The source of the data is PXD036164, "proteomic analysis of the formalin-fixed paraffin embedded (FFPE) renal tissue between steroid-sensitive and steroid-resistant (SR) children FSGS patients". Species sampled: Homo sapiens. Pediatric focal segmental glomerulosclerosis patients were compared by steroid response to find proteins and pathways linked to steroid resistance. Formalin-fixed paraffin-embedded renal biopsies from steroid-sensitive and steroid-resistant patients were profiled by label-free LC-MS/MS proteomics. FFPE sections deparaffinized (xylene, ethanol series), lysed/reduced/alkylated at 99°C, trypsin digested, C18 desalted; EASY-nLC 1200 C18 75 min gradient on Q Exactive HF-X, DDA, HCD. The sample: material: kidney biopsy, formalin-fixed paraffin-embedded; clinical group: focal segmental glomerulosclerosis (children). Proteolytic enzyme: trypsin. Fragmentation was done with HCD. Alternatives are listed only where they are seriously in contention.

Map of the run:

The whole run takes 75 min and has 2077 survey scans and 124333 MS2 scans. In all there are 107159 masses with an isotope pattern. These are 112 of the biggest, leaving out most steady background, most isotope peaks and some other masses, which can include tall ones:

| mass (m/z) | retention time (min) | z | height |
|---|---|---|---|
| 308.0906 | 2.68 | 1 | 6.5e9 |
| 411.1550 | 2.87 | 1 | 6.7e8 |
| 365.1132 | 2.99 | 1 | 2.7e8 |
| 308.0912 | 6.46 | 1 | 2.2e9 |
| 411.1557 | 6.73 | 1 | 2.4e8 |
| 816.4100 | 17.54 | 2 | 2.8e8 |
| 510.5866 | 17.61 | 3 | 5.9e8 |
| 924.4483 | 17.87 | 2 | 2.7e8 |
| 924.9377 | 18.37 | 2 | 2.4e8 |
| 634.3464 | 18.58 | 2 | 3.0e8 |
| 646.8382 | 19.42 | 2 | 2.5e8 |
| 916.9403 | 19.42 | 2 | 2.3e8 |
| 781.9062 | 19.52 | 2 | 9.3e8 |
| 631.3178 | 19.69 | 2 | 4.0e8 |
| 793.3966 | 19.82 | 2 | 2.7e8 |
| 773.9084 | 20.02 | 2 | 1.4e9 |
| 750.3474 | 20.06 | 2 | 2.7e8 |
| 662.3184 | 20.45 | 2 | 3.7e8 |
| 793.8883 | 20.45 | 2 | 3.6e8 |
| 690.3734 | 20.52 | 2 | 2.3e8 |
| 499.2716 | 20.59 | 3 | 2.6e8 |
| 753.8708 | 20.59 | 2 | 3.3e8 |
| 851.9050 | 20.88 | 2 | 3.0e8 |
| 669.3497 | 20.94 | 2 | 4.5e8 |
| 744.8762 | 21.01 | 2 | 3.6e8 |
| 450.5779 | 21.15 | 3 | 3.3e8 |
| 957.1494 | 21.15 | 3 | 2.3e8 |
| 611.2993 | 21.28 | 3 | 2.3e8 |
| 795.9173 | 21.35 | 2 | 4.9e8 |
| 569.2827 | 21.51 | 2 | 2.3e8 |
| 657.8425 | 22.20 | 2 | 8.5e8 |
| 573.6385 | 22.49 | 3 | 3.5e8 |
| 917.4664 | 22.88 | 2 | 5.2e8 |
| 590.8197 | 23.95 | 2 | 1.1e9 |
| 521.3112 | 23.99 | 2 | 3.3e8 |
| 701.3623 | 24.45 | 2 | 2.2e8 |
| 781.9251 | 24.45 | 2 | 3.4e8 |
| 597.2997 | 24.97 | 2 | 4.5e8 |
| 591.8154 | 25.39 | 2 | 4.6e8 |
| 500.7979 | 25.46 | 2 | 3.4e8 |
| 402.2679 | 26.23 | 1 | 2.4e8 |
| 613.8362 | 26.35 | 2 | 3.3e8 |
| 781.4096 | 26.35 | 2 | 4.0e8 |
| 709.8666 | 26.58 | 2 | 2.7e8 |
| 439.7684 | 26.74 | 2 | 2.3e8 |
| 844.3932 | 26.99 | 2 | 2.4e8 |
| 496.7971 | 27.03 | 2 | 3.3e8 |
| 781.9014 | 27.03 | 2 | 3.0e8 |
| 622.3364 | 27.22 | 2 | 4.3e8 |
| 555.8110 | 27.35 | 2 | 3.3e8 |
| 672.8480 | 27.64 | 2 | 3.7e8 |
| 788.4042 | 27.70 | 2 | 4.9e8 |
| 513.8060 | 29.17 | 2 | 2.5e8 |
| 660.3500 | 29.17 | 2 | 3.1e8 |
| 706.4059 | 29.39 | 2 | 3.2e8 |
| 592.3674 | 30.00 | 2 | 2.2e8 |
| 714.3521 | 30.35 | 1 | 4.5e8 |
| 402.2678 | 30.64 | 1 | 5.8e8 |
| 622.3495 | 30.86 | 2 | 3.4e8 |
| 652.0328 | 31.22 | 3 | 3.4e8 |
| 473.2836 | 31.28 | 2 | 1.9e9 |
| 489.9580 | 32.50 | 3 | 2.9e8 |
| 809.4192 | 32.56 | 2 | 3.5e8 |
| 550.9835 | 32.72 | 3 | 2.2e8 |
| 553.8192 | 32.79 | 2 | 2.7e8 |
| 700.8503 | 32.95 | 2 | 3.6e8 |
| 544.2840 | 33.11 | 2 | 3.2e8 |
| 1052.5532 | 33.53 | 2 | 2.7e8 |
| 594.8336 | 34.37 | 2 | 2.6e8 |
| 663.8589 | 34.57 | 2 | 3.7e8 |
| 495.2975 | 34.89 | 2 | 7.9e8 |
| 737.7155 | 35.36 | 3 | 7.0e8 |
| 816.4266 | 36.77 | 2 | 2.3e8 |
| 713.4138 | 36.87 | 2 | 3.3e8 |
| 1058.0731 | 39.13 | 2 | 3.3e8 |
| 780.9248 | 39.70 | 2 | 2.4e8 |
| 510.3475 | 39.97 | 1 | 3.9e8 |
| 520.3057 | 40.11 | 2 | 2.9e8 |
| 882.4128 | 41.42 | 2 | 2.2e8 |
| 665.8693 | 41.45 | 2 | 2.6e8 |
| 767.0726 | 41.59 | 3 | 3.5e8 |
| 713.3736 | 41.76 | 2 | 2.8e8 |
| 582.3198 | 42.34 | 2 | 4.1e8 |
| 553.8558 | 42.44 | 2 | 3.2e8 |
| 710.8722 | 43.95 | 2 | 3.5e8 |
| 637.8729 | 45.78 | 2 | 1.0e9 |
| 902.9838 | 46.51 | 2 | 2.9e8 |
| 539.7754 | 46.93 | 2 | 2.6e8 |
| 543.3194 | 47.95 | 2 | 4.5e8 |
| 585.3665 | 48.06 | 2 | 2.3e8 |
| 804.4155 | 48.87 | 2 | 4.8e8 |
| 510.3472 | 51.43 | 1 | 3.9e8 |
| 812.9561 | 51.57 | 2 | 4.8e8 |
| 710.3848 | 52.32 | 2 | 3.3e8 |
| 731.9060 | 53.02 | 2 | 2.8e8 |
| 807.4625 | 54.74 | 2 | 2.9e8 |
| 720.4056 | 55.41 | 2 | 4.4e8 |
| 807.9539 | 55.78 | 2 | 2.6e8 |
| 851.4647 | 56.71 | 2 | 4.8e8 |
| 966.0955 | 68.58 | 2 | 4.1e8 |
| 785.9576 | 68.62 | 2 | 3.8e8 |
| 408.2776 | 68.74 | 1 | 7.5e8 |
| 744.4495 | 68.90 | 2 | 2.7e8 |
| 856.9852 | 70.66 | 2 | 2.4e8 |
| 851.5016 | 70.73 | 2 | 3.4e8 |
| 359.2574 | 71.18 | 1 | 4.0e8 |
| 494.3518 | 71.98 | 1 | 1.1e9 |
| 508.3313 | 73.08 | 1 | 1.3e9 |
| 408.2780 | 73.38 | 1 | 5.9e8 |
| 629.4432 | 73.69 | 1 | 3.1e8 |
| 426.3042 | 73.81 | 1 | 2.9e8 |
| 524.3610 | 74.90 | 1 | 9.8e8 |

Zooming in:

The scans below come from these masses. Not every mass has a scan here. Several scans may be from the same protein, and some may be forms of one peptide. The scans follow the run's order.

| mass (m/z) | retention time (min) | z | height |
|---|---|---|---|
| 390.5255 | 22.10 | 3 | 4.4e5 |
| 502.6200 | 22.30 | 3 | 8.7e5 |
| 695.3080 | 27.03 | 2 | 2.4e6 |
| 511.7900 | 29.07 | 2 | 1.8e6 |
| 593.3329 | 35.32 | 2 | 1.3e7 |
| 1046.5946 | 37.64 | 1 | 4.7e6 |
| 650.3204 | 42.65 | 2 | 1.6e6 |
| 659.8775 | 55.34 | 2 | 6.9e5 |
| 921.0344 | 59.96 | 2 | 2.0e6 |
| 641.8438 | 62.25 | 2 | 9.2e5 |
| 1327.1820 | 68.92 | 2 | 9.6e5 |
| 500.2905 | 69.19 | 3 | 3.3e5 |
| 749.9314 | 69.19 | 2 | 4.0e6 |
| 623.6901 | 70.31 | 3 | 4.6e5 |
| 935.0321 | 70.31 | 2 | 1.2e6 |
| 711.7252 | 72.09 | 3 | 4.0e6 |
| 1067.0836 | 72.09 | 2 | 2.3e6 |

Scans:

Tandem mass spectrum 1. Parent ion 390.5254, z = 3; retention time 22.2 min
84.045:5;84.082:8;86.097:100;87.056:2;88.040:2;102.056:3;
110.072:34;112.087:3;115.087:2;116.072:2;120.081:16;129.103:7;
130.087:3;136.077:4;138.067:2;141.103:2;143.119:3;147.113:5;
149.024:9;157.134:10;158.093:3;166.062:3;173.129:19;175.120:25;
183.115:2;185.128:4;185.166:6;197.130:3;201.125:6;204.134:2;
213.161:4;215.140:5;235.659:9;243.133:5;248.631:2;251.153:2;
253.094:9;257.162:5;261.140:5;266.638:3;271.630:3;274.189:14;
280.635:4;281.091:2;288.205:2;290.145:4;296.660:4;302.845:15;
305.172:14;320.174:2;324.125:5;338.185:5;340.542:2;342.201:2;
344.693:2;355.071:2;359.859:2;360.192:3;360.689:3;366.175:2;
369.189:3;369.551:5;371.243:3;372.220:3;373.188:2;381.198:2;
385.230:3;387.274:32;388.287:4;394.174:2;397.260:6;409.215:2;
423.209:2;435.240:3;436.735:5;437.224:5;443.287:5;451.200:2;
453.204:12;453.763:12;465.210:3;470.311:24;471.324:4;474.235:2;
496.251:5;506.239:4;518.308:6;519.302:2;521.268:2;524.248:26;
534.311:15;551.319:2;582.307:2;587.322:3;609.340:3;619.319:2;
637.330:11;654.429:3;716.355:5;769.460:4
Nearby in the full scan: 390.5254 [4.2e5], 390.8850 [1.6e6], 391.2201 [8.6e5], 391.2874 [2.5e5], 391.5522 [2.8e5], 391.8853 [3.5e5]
Annotated peaks: 175.12 [y1 +R] | 288.21 [y2 +L] | 435.24 [y3 +M(+15.99)] | 582.31 [y4 +F] | 360.19 [y5(2+) +H] | 166.06 [b1 +(+27.99)-H] | 281.09 [b2 +D] | 394.17 [b3 +L] | 451.20 [b4 +G] | 158.09 [y1-NH3] | 371.24 [y3-CH4SO] | 518.31 [y4-CH4SO] | 436.74 [y7-NH3(2+)] | 138.07 [a1] | 253.09 [a2] | 366.18 [a3] | 369.19 [precursor-CH4SO(3+)] | 86.10 [imm L/I] | 88.04 [imm D] | 110.07 [imm H] | 112.09 [imm R-NH3] | 120.08 [imm F]
Sequence: (+27.99)-HDLGHFM(+15.99)LR
Conf.: 45%
Protein: Flavin reductase (NADPH) (BLVRB, P30043), if the peptide is right

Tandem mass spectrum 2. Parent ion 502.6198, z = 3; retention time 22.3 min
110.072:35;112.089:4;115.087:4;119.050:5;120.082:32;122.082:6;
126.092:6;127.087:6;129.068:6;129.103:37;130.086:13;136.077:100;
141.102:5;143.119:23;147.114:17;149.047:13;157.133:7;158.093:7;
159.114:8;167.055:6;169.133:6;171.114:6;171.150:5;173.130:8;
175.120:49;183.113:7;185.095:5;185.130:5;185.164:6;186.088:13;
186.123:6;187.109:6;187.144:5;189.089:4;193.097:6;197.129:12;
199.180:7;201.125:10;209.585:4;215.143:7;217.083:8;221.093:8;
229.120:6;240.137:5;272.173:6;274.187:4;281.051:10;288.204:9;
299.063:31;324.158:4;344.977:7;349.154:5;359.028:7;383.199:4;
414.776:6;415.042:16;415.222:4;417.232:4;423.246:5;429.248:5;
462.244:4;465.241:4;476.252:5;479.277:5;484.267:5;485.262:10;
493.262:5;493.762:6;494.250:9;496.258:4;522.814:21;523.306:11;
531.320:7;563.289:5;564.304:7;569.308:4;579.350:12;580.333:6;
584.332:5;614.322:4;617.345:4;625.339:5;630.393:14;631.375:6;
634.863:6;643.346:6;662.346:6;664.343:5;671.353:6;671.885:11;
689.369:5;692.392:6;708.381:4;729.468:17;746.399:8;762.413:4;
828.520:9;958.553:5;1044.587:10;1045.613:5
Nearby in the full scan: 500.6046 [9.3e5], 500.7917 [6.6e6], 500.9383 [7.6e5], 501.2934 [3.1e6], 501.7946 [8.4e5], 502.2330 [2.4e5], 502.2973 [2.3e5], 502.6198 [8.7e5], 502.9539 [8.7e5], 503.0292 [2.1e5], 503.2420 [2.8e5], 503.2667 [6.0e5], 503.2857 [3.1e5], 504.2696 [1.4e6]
Annotated peaks: 175.12 [y1 +R] | 531.32 [y4 +VK(+14.02)D] | 630.39 [y5 +V] | 729.47 [y6 +V] | 828.52 [y7 +V] | 414.78 [y7(2+)] | 1044.59 [y9 +SE] | 522.81 [y9(2+)] | 579.35 [y10(2+) +I] | 671.89 [y12(2+) +GQ] | 221.09 [b2 +YG] | 349.15 [b3 +Q] | 462.24 [b4 +I] | 158.09 [y1-NH3] | 415.22 [y3-NH3] | 634.86 [y11-NH3(2+)] | 193.10 [a2] | 136.08 [imm Y]
Sequence: YGQISEVVVVK(+14.02)DR
Conf.: 70%
Competing matches: YGQISEVVVVKD(+14.02)R (confidence 15%)
Protein: Cold-inducible RNA-binding protein (CIRBP, Q14011)

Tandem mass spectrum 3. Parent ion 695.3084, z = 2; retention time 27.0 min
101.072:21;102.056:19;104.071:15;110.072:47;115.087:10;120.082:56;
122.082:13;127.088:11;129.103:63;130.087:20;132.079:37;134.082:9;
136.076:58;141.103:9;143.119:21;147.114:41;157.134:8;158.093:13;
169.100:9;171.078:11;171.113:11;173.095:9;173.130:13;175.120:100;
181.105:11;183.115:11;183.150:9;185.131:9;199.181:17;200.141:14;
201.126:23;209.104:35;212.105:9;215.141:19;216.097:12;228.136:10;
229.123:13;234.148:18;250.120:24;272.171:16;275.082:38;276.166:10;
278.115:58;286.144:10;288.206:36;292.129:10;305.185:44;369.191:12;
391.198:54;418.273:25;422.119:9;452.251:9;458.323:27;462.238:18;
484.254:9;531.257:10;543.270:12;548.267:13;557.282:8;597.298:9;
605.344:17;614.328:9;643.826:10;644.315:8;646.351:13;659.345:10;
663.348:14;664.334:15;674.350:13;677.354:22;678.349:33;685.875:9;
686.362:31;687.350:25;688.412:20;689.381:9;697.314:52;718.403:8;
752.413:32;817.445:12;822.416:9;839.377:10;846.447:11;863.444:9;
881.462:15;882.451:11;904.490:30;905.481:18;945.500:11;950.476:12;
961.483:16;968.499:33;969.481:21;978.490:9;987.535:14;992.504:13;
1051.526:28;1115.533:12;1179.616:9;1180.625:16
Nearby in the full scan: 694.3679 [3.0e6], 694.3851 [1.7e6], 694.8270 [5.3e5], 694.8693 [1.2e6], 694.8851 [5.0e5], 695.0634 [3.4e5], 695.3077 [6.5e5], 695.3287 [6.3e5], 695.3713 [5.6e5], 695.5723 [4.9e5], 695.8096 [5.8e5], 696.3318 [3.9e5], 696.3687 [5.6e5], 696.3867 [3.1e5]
Annotated peaks: 175.12 [y1 +R] | 288.21 [y2 +I] | 605.34 [y5 +M(+15.99)GL] | 752.41 [y6 +F] | 881.46 [y7 +E] | 968.50 [y8 +S] | 1115.53 [y9 +M(+15.99)] | 275.08 [b2 +NC(+57.02)] | 422.12 [b3 +M(+15.99)] | 158.09 [y1-NH3] | 863.44 [y7-H2O] | 904.49 [y8-CH4SO] | 950.48 [y8-H2O] | 1051.53 [y9-CH4SO] | 102.06 [imm E] | 120.08 [imm F]
Sequence: NC(+57.02)M(+15.99)SEFM(+15.99)GLIR
Conf.: 99%
Protein: Homogentisate 1,2-dioxygenase (HGD, Q93099)

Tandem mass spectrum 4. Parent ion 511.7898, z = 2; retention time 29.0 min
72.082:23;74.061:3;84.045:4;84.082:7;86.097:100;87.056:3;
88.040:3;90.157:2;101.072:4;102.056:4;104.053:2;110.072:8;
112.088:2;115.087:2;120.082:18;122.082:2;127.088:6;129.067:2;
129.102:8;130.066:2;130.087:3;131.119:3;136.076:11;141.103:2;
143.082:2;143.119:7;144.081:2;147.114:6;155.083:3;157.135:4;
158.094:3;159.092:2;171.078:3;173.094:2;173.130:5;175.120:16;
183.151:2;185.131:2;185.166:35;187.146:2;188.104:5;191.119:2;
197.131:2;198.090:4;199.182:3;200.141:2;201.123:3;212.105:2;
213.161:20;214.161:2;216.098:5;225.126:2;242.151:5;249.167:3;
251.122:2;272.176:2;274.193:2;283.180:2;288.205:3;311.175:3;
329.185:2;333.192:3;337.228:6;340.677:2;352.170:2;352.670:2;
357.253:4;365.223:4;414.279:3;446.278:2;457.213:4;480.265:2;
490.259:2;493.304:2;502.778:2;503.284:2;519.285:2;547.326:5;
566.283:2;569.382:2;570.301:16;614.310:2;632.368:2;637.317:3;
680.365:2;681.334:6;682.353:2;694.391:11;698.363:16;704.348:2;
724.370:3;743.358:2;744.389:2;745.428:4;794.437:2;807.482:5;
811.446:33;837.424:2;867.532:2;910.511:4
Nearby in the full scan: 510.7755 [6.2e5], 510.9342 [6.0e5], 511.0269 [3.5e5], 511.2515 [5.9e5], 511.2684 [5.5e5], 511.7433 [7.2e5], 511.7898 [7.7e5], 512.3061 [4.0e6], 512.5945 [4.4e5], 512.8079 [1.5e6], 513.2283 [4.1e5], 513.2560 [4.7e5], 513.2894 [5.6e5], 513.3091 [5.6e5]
Annotated peaks: 175.12 [y1 +R] | 333.19 [y3 +GT] | 446.28 [y4 +L] | 547.33 [y5 +T] | 694.39 [y6 +F] | 807.48 [y7 +I] | 216.10 [b2 +NT] | 329.19 [b3 +I] | 158.09 [y1-NH3] | 198.09 [b2-H2O] | 311.18 [b3-H2O] | 87.06 [a1] | 188.10 [a2] | 502.78 [precursor-H2O(2+)] | 503.28 [precursor-NH3(2+)] | 74.06 [imm T] | 86.10 [imm L/I] | 112.09 [imm R-NH3] | 120.08 [imm F]
Sequence: NTIFTLGTR
Conf.: 99%
Protein: Vacuolar protein sorting-associated protein 52 homolog (VPS52, Q8N1B4)

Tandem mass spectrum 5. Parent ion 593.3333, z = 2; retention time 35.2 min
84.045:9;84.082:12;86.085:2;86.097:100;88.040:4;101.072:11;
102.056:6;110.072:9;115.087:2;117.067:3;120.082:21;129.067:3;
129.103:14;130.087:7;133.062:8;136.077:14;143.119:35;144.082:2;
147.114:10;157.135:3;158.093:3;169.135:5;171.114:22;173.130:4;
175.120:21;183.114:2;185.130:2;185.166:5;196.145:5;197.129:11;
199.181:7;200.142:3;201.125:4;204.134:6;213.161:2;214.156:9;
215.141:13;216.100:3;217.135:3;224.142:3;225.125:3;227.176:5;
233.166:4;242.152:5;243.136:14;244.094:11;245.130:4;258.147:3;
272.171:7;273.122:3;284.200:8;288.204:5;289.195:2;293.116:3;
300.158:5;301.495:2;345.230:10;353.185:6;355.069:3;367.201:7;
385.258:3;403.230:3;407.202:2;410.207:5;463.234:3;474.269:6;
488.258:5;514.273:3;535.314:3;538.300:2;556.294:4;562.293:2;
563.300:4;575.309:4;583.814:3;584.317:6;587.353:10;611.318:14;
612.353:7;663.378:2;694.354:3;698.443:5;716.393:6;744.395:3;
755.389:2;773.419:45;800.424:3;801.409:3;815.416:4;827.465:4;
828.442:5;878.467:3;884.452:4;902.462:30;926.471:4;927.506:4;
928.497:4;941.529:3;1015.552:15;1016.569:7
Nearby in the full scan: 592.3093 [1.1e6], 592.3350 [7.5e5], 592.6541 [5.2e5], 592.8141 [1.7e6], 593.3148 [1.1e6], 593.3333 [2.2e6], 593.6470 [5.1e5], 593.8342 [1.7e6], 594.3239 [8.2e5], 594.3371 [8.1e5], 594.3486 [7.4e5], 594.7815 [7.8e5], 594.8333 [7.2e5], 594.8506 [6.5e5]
Annotated peaks: 175.12 [y1 +R] | 288.20 [y2 +I] | 345.23 [y3 +G] | 474.27 [y4 +E] | 587.35 [y5 +L] | 716.39 [y6 +E] | 773.42 [y7 +G] | 902.46 [y8 +E] | 1015.55 [y9 +L] | 171.11 [b2 +GI] | 284.20 [b3 +L] | 158.09 [y1-NH3] | 884.45 [y8-H2O] | 143.12 [a2] | 199.18 [internal IL-CO] | 215.14 [internal LE-CO] | 225.13 [internal LE-H2O] | 227.18 [internal IL] | 243.14 [internal LE] | 300.16 [internal LEG] | 84.05 [imm E-H2O] | 86.10 [imm L/I] | 102.06 [imm E]
Sequence: GILEGELEGIR
Conf.: 99%
Protein: 2-amino-3-ketobutyrate coenzyme A ligase, mitochondrial (GCAT, O75600)

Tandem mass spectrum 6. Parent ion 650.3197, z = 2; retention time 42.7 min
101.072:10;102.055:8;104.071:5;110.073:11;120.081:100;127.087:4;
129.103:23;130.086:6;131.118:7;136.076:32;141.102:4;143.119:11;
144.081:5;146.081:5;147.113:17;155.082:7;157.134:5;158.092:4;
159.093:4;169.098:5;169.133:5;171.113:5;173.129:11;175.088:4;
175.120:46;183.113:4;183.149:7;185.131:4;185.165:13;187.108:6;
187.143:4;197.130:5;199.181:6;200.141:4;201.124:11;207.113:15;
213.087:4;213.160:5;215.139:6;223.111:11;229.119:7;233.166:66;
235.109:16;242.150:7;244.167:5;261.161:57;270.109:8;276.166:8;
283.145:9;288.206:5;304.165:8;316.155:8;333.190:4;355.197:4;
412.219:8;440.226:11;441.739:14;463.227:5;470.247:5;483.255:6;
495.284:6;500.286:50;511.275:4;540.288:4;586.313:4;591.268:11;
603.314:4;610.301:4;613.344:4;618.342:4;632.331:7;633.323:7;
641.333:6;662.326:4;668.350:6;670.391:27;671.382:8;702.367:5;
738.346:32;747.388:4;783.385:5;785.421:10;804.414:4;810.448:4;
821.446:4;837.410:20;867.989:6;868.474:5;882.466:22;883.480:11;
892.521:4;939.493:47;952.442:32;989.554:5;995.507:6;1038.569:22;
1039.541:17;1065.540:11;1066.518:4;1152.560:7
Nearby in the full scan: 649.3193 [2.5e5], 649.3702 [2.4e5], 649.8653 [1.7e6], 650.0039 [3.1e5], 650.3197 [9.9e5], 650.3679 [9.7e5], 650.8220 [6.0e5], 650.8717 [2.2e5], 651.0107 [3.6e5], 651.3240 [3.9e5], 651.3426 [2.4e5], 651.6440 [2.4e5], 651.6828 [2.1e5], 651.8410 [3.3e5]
Annotated peaks: 175.12 [y1 +R] | 276.17 [y2 +T] | 591.27 [y4 +E(+57.02)E] | 738.35 [y5 +F] | 837.41 [y6 +V] | 952.44 [y7 +D] | 1065.54 [y8 +I] | 1152.56 [y9 +S] | 235.11 [b2 +FS] | 463.23 [b4 +ID] | 158.09 [y1-NH3] | 207.11 [a2] | 316.16 [internal SID] | 102.06 [imm E] | 120.08 [imm F]
Sequence: FSIDVFE(+57.02)ETR
Conf.: 35%
Competing matches: FSIDVFEE(+57.02)TR (confidence 35%)
Protein: Homogentisate 1,2-dioxygenase (HGD, Q93099), if the peptide is right

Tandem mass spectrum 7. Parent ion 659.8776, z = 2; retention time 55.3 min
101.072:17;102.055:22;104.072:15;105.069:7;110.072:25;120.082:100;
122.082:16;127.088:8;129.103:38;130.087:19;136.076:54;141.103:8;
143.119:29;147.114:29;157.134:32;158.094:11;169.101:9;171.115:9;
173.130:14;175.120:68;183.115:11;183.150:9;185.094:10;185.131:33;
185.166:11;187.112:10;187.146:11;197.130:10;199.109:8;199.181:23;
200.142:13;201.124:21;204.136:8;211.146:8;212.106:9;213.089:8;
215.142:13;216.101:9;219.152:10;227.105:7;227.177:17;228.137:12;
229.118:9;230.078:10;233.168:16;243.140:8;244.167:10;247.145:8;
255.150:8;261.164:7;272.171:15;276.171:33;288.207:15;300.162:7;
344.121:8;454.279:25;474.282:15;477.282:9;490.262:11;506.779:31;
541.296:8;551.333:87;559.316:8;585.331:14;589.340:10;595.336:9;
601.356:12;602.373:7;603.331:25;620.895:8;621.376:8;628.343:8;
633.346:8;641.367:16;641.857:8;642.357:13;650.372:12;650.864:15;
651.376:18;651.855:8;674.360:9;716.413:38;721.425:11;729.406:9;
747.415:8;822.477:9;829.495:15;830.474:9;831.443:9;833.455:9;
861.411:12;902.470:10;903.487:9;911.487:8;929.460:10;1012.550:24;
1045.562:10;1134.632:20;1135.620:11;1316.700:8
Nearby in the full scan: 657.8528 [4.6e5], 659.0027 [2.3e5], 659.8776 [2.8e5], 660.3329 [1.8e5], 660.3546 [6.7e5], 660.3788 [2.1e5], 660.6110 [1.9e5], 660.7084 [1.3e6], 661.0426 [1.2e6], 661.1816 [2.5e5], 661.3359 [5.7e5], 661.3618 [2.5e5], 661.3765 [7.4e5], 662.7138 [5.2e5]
Annotated peaks: 175.12 [y1 +R] | 171.12 [b2 +GI] | 474.28 [b4 +FR] | 603.33 [b5 +E] | 716.41 [b6 +I] | 158.09 [y1-NH3] | 585.33 [y4-H2O] | 143.12 [a2] | 650.86 [precursor-H2O(2+)] | 651.38 [precursor-NH3(2+)] | 102.06 [imm E] | 120.08 [imm F]
Sequence: GIFREIWKNR
Conf.: 95%
Protein: Pleckstrin homology domain-containing family O member 1 (PLEKHO1, Q53GL0)

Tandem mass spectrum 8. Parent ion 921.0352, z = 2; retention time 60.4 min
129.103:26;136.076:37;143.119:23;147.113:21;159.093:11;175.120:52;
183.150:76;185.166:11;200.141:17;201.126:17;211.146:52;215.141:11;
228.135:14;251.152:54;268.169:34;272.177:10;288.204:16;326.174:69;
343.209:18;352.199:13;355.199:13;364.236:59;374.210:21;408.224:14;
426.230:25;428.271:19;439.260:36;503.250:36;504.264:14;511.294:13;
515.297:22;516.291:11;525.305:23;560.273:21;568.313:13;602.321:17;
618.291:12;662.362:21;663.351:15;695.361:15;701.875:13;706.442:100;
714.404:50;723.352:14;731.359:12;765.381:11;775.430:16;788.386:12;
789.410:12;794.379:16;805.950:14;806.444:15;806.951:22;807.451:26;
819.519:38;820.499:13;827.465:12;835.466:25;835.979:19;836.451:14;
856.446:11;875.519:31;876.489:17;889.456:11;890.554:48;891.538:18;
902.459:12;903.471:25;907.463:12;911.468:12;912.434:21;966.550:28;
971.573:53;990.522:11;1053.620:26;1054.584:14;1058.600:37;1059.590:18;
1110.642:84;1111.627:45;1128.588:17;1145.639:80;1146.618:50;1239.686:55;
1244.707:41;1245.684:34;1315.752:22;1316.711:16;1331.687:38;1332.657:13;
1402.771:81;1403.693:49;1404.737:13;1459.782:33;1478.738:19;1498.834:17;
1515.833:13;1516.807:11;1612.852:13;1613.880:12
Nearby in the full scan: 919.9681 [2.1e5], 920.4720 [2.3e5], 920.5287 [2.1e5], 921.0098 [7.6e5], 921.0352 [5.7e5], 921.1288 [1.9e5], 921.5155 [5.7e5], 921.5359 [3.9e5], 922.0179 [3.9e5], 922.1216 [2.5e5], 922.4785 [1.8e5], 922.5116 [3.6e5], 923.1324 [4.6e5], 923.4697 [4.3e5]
Annotated peaks: 175.12 [y1 +R] | 515.30 [y5] | 662.36 [y6 +F] | 971.57 [y9 +PVL] | 1058.60 [y10 +S] | 1145.64 [y11 +S] | 1244.71 [y12 +V] | 1315.75 [y13 +A] | 1402.77 [y14 +S] | 1459.78 [y15 +G] | 835.47 [y17(2+) +PL] | 268.17 [b3 +GLP] | 525.31 [b6 +LGS] | 1128.59 [y11-NH3] | 143.12 [a2] | 355.20 [internal PLGS]
Sequence: GLPLGSAVSSPVLFSPVGR via the M+1 peak
Conf.: 90%
Protein: Nuclear pore complex protein Nup133 (NUP133, Q8WUM0)

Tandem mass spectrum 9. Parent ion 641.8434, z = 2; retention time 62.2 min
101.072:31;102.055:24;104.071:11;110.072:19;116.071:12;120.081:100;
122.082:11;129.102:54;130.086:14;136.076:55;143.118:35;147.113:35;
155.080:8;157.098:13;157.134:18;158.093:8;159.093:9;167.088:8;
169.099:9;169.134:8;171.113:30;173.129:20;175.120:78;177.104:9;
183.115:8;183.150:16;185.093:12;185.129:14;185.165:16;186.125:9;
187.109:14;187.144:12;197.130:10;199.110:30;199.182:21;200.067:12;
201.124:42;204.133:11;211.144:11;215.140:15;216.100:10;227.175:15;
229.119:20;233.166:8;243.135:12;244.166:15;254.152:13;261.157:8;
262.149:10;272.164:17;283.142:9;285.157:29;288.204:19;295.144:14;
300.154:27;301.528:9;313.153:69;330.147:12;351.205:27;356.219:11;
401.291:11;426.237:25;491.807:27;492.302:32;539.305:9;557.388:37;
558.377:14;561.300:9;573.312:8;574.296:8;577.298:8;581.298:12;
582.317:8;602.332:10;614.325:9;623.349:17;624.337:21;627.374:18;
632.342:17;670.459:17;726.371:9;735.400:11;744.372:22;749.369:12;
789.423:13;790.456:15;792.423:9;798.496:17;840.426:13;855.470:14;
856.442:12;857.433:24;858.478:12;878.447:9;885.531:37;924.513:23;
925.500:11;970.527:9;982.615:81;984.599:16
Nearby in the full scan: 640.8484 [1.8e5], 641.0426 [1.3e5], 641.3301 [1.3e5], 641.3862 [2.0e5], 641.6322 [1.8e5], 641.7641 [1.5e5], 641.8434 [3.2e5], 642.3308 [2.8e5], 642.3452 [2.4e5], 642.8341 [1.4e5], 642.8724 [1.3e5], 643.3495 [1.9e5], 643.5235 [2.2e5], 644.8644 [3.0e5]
Annotated peaks: 147.11 [y1 +K] | 204.13 [y2 +G] | 351.21 [y3 +F] | 581.30 [y5 +TE] | 857.43 [y7 +IY] | 970.53 [y8 +L] | 200.07 [b2 +(+27.99)-GN] | 313.15 [b3 +L] | 426.24 [b4 +L] | 129.10 [y1-H2O] | 130.09 [y1-NH3] | 186.13 [y2-H2O] | 187.11 [y2-NH3] | 840.43 [y7-NH3] | 295.14 [b3-H2O] | 285.16 [a3] | 102.06 [imm E] | 120.08 [imm F] | 136.08 [imm Y]
Sequence: (+27.99)-GNLLIYTEFGK
Conf.: 90%
Protein: Homogentisate 1,2-dioxygenase (HGD, Q93099)

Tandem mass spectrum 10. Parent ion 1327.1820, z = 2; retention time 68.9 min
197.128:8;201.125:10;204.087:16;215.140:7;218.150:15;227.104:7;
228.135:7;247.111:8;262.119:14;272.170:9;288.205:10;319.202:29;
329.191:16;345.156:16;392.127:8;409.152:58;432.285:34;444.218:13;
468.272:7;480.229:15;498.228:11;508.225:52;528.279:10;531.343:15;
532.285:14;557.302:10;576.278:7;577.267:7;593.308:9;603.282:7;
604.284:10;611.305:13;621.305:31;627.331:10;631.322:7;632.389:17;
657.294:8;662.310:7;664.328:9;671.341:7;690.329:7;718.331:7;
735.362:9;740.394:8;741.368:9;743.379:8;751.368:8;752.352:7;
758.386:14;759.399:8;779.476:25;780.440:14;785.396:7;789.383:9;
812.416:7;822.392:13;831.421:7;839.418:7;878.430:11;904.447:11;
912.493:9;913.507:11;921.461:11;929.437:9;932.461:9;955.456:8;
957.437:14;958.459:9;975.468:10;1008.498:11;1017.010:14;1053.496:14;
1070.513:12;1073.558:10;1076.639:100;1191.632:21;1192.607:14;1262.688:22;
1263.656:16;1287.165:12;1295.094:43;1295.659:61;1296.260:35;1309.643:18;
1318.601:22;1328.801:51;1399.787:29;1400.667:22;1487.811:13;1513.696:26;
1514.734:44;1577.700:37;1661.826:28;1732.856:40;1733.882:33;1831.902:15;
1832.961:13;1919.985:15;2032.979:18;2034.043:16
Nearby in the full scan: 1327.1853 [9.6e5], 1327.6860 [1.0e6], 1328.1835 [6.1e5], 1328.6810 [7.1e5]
Annotated peaks: 218.15 [y2 +AK] | 319.20 [y3 +T] | 432.29 [y4 +L] | 531.34 [y5 +V] | 632.39 [y6 +T] | 779.48 [y7 +F] | 1076.64 [y10 +PSI] | 1262.69 [y12 +AD] | 1661.83 [y15 +FDH] | 831.42 [y15(2+)] | 1017.01 [y19(2+)] | 1073.56 [y20(2+) +I] | 262.12 [b2 +NF] | 409.15 [b3 +M(+15.99)] | 508.23 [b4 +V] | 621.31 [b5 +I] | 735.36 [b6 +N] | 822.39 [b7 +S] | 921.46 [b8 +V] | 1577.70 [b14] | 201.13 [y2-NH3] | 1008.50 [y19-NH3(2+)] | 345.16 [b3-CH4SO] | 392.13 [b3-NH3] | 604.28 [b5-NH3] | 718.33 [b6-NH3] | 758.39 [b7-CH4SO] | 975.47 [b9-NH3] | 1513.70 [b14-CH4SO] | 929.44 [b17-NH3(2+)] | 1053.50 [b19-NH3(2+)] | 480.23 [a4] | 593.31 [a5]
Sequence: NFM(+15.99)VINSVAFDHADPSIFTVLTAK
Conf.: 99%
Protein: Homogentisate 1,2-dioxygenase (HGD, Q93099)

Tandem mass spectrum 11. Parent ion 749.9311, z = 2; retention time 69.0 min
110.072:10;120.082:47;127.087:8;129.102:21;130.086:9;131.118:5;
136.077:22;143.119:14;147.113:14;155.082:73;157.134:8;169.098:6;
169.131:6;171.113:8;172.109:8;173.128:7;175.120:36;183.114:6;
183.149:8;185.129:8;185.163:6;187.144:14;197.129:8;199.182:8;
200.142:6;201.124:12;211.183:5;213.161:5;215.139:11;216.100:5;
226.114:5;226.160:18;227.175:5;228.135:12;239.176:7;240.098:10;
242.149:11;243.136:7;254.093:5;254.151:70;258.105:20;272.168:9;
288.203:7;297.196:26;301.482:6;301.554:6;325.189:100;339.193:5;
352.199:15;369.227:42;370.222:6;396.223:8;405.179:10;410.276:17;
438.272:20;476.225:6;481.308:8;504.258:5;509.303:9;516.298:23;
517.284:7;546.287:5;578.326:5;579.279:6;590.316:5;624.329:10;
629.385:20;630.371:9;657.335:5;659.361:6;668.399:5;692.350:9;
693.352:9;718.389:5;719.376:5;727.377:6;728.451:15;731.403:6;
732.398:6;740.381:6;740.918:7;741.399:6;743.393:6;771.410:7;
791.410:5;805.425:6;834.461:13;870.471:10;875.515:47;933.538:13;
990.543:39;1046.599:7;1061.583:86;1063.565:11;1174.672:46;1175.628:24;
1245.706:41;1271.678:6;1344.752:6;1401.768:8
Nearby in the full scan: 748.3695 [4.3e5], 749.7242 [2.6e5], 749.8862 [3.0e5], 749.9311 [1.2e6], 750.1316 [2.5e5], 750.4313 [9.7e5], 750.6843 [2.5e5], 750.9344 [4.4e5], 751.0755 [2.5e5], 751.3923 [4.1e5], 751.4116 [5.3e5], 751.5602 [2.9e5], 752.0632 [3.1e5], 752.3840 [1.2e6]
Annotated peaks: 175.12 [y1 +R] | 272.17 [y2 +P] | 369.23 [y3 +P] | 516.30 [y4 +F] | 629.39 [y5 +I] | 728.45 [y6 +V] | 875.52 [y7 +F] | 990.54 [y8 +D] | 1061.58 [y9 +A] | 1174.67 [y10 +I] | 1245.71 [y11 +A] | 1344.75 [y12 +V] | 1401.77 [y13 +G] | 155.08 [b2 +PG] | 254.15 [b3 +V] | 325.19 [b4 +A] | 438.27 [b5 +I] | 509.30 [b6 +A] | 624.33 [b7 +D] | 771.41 [b8 +F] | 870.47 [b9 +V] | 352.20 [y3-NH3] | 127.09 [a2] | 297.20 [a4] | 410.28 [a5] | 740.92 [precursor-H2O(2+)] | 741.40 [precursor-NH3(2+)] | 143.12 [internal VA-CO] | 157.13 [internal AI-CO] | 171.11 [internal VA] | 185.13 [internal AI] | 213.16 [internal VI] | 228.14 [internal GVA] | 120.08 [imm F]
Sequence: PGVAIADFVIFPPR
Conf.: 99%
Protein: Homogentisate 1,2-dioxygenase (HGD, Q93099)

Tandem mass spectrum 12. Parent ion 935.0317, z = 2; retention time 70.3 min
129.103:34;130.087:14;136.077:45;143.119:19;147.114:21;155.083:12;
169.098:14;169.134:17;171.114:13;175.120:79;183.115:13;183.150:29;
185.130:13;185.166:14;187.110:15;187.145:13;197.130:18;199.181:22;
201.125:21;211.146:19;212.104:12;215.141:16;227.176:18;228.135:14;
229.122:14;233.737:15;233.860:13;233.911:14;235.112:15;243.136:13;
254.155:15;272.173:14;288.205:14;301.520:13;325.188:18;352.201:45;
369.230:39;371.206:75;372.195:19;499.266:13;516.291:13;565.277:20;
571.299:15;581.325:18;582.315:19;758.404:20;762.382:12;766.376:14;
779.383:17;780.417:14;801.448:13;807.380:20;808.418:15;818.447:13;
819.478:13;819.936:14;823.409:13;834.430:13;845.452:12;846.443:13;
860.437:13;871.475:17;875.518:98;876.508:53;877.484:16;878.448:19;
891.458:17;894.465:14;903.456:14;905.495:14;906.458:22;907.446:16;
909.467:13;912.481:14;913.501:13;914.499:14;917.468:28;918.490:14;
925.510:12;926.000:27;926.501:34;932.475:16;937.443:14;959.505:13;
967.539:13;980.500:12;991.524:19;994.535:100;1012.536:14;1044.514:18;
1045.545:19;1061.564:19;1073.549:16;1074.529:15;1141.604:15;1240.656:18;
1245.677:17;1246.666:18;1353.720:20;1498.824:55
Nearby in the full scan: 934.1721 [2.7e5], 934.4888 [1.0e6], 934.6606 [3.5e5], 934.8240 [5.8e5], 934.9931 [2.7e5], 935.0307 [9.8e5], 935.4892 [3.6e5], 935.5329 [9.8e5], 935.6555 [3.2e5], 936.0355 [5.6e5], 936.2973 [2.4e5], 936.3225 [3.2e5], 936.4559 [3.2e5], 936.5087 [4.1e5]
Compared with scan 11, the neutral mass is about 370.20 Da heavier. Recurring here: scan 11's y1, y2, y3, y4, y7 and y9. Moved by the same mass: that scan's b7 to 994.54 (b10 here), b8 to 1141.60 (b11 here), b9 to 1240.66 (b12 here).
Annotated peaks: 175.12 [y1 +R] | 272.17 [y2 +P] | 369.23 [y3 +P] | 516.29 [y4 +F] | 875.52 [y7 +FVI] | 1061.56 [y9 +AD] | 1245.68 [y11 +AI] | 1498.82 [y14 +PGV] | 371.21 [b3 +(+27.99)-SVR] | 994.54 [b10] | 1141.60 [b11 +F] | 571.30 [b11(2+)] | 1240.66 [b12 +V] | 352.20 [y3-NH3] | 499.27 [y4-NH3] | 819.48 [y15-NH3(2+)] | 187.11 [a2] | 926.00 [precursor-H2O(2+)] | 926.50 [precursor-NH3(2+)] | 228.14 [internal GVA] | 325.19 [internal PGVA]
Sequence: (+27.99)-SVRPGVAIADFVIFPPR
Conf.: 85%
Protein: Homogentisate 1,2-dioxygenase (HGD, Q93099)

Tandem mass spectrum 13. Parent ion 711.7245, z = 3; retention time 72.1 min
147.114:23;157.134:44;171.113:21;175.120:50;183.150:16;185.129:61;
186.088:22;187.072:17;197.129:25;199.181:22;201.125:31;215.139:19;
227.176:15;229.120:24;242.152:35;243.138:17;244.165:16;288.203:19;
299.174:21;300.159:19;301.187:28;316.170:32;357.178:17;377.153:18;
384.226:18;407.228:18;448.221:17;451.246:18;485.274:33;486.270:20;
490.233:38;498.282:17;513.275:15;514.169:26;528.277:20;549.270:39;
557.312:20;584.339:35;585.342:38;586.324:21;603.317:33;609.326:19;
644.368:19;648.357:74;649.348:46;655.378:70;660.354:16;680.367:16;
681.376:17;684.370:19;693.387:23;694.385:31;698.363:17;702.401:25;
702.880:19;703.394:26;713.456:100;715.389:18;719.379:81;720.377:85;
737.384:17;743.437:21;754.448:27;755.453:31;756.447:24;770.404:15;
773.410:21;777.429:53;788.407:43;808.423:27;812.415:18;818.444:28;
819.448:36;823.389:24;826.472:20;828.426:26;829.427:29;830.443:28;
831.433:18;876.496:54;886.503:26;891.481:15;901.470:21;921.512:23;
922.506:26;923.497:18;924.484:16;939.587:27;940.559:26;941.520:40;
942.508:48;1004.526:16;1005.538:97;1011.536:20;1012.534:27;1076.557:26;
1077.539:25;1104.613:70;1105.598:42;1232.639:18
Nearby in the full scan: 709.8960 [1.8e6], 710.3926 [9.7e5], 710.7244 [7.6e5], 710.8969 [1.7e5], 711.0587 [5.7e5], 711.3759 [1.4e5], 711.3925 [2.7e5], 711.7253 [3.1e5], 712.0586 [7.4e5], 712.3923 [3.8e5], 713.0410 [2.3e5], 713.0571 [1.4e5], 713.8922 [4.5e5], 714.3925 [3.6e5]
Annotated peaks: 175.12 [y1 +R] | 288.20 [y2 +L] | 777.43 [y6] | 876.50 [y7 +V] | 1005.54 [y8 +E] | 1104.61 [y9 +V] | 377.15 [b3 +TM(+15.99)Q] | 490.23 [b4 +L] | 603.32 [b5 +L] | 788.41 [b7 +GQ] | 901.47 [b8 +L] | 1011.54 [b9-H2O]
Sequence: TM(+15.99)QLLGQLQVEVENFVLR
Conf.: 99%
Protein: Vacuolar protein sorting-associated protein 52 homolog (VPS52, Q8N1B4)

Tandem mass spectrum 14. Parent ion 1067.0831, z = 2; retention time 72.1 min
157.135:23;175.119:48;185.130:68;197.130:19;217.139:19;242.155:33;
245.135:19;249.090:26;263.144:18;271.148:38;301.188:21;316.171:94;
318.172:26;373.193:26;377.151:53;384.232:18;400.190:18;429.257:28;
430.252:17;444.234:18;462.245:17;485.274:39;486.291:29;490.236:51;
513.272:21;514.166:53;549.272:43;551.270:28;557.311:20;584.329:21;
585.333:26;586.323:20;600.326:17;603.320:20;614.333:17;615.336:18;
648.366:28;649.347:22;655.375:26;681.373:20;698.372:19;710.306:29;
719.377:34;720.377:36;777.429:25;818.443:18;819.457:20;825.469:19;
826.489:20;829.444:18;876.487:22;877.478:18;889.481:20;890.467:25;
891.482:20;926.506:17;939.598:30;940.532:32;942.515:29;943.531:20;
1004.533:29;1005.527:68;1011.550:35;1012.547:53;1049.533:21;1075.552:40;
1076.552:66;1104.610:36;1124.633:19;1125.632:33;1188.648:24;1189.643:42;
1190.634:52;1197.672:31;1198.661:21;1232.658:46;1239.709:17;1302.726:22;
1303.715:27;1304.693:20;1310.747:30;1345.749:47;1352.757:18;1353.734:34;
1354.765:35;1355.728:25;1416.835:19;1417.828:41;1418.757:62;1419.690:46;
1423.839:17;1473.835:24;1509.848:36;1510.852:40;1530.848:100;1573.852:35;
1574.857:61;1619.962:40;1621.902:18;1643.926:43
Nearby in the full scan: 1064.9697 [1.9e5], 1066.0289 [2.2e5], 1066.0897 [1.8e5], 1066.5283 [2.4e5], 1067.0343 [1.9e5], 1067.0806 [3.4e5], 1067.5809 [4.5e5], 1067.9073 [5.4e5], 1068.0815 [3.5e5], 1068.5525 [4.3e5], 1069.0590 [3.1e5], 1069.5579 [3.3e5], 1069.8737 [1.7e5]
The same neutral mass as scan 13, in a different charge state and at about the same time. Shared peaks include scan 13's b3, b4, b5, y1, y6, y7, y8 and y9.
Annotated peaks: 175.12 [y1 +R] | 777.43 [y6] | 876.49 [y7 +V] | 1005.53 [y8 +E] | 1104.61 [y9 +V] | 1232.66 [y10 +Q] | 1345.75 [y11 +L] | 1473.84 [y12 +Q] | 1530.85 [y13 +G] | 1643.93 [y14 +L] | 249.09 [b2 +TM(+15.99)] | 377.15 [b3 +Q] | 490.24 [b4 +L] | 603.32 [b5 +L] | 1011.55 [b9-H2O]
Sequence: TM(+15.99)QLLGQLQVEVENFVLR
Conf.: 99%
Protein: Vacuolar protein sorting-associated protein 52 homolog (VPS52, Q8N1B4)

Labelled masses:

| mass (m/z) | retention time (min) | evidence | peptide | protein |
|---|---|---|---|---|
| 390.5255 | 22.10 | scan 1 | (+27.99)-HDLGHFM(+15.99)LR (only a guess) | BLVRB, if the peptide is right |
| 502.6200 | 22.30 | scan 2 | YGQISEVVVVK(+14.02)DR (site uncertain) | CIRBP |
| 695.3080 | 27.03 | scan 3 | NC(+57.02)M(+15.99)SEFM(+15.99)GLIR | HGD |
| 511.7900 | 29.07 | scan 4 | NTIFTLGTR | VPS52 |
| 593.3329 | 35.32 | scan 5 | GILEGELEGIR | GCAT |
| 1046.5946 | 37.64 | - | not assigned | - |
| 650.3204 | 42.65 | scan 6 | FSIDVFE(+57.02)ETR (only a guess) | HGD, if the peptide is right |
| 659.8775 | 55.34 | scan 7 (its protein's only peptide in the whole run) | GIFREIWKNR | PLEKHO1 (rests on one peptide) |
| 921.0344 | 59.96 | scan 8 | GLPLGSAVSSPVLFSPVGR via the M+1 peak | NUP133 |
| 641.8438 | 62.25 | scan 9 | (+27.99)-GNLLIYTEFGK | HGD |
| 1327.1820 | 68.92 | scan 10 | NFM(+15.99)VINSVAFDHADPSIFTVLTAK | HGD |
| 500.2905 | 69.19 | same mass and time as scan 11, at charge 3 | PGVAIADFVIFPPR | HGD |
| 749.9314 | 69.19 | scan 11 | PGVAIADFVIFPPR | HGD |
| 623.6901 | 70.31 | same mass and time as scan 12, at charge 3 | (+27.99)-SVRPGVAIADFVIFPPR | HGD |
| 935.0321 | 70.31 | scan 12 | (+27.99)-SVRPGVAIADFVIFPPR | HGD |
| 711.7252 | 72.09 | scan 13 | TM(+15.99)QLLGQLQVEVENFVLR | VPS52 |
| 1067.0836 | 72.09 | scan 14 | TM(+15.99)QLLGQLQVEVENFVLR | VPS52 |

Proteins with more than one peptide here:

- Scans 3, 9, 10, 11 and 12: 5 peptides of Homogentisate 1,2-dioxygenase (HGD, Q93099). These scans cover residues 161-171, 281-321 and 337-347 of its 445 residues. Scan 6 may belong here too.
- Scans 4, 13 and 14: 2 peptides of Vacuolar protein sorting-associated protein 52 homolog (VPS52, Q8N1B4). These scans cover residues 342-350 and 532-549 of its 723 residues.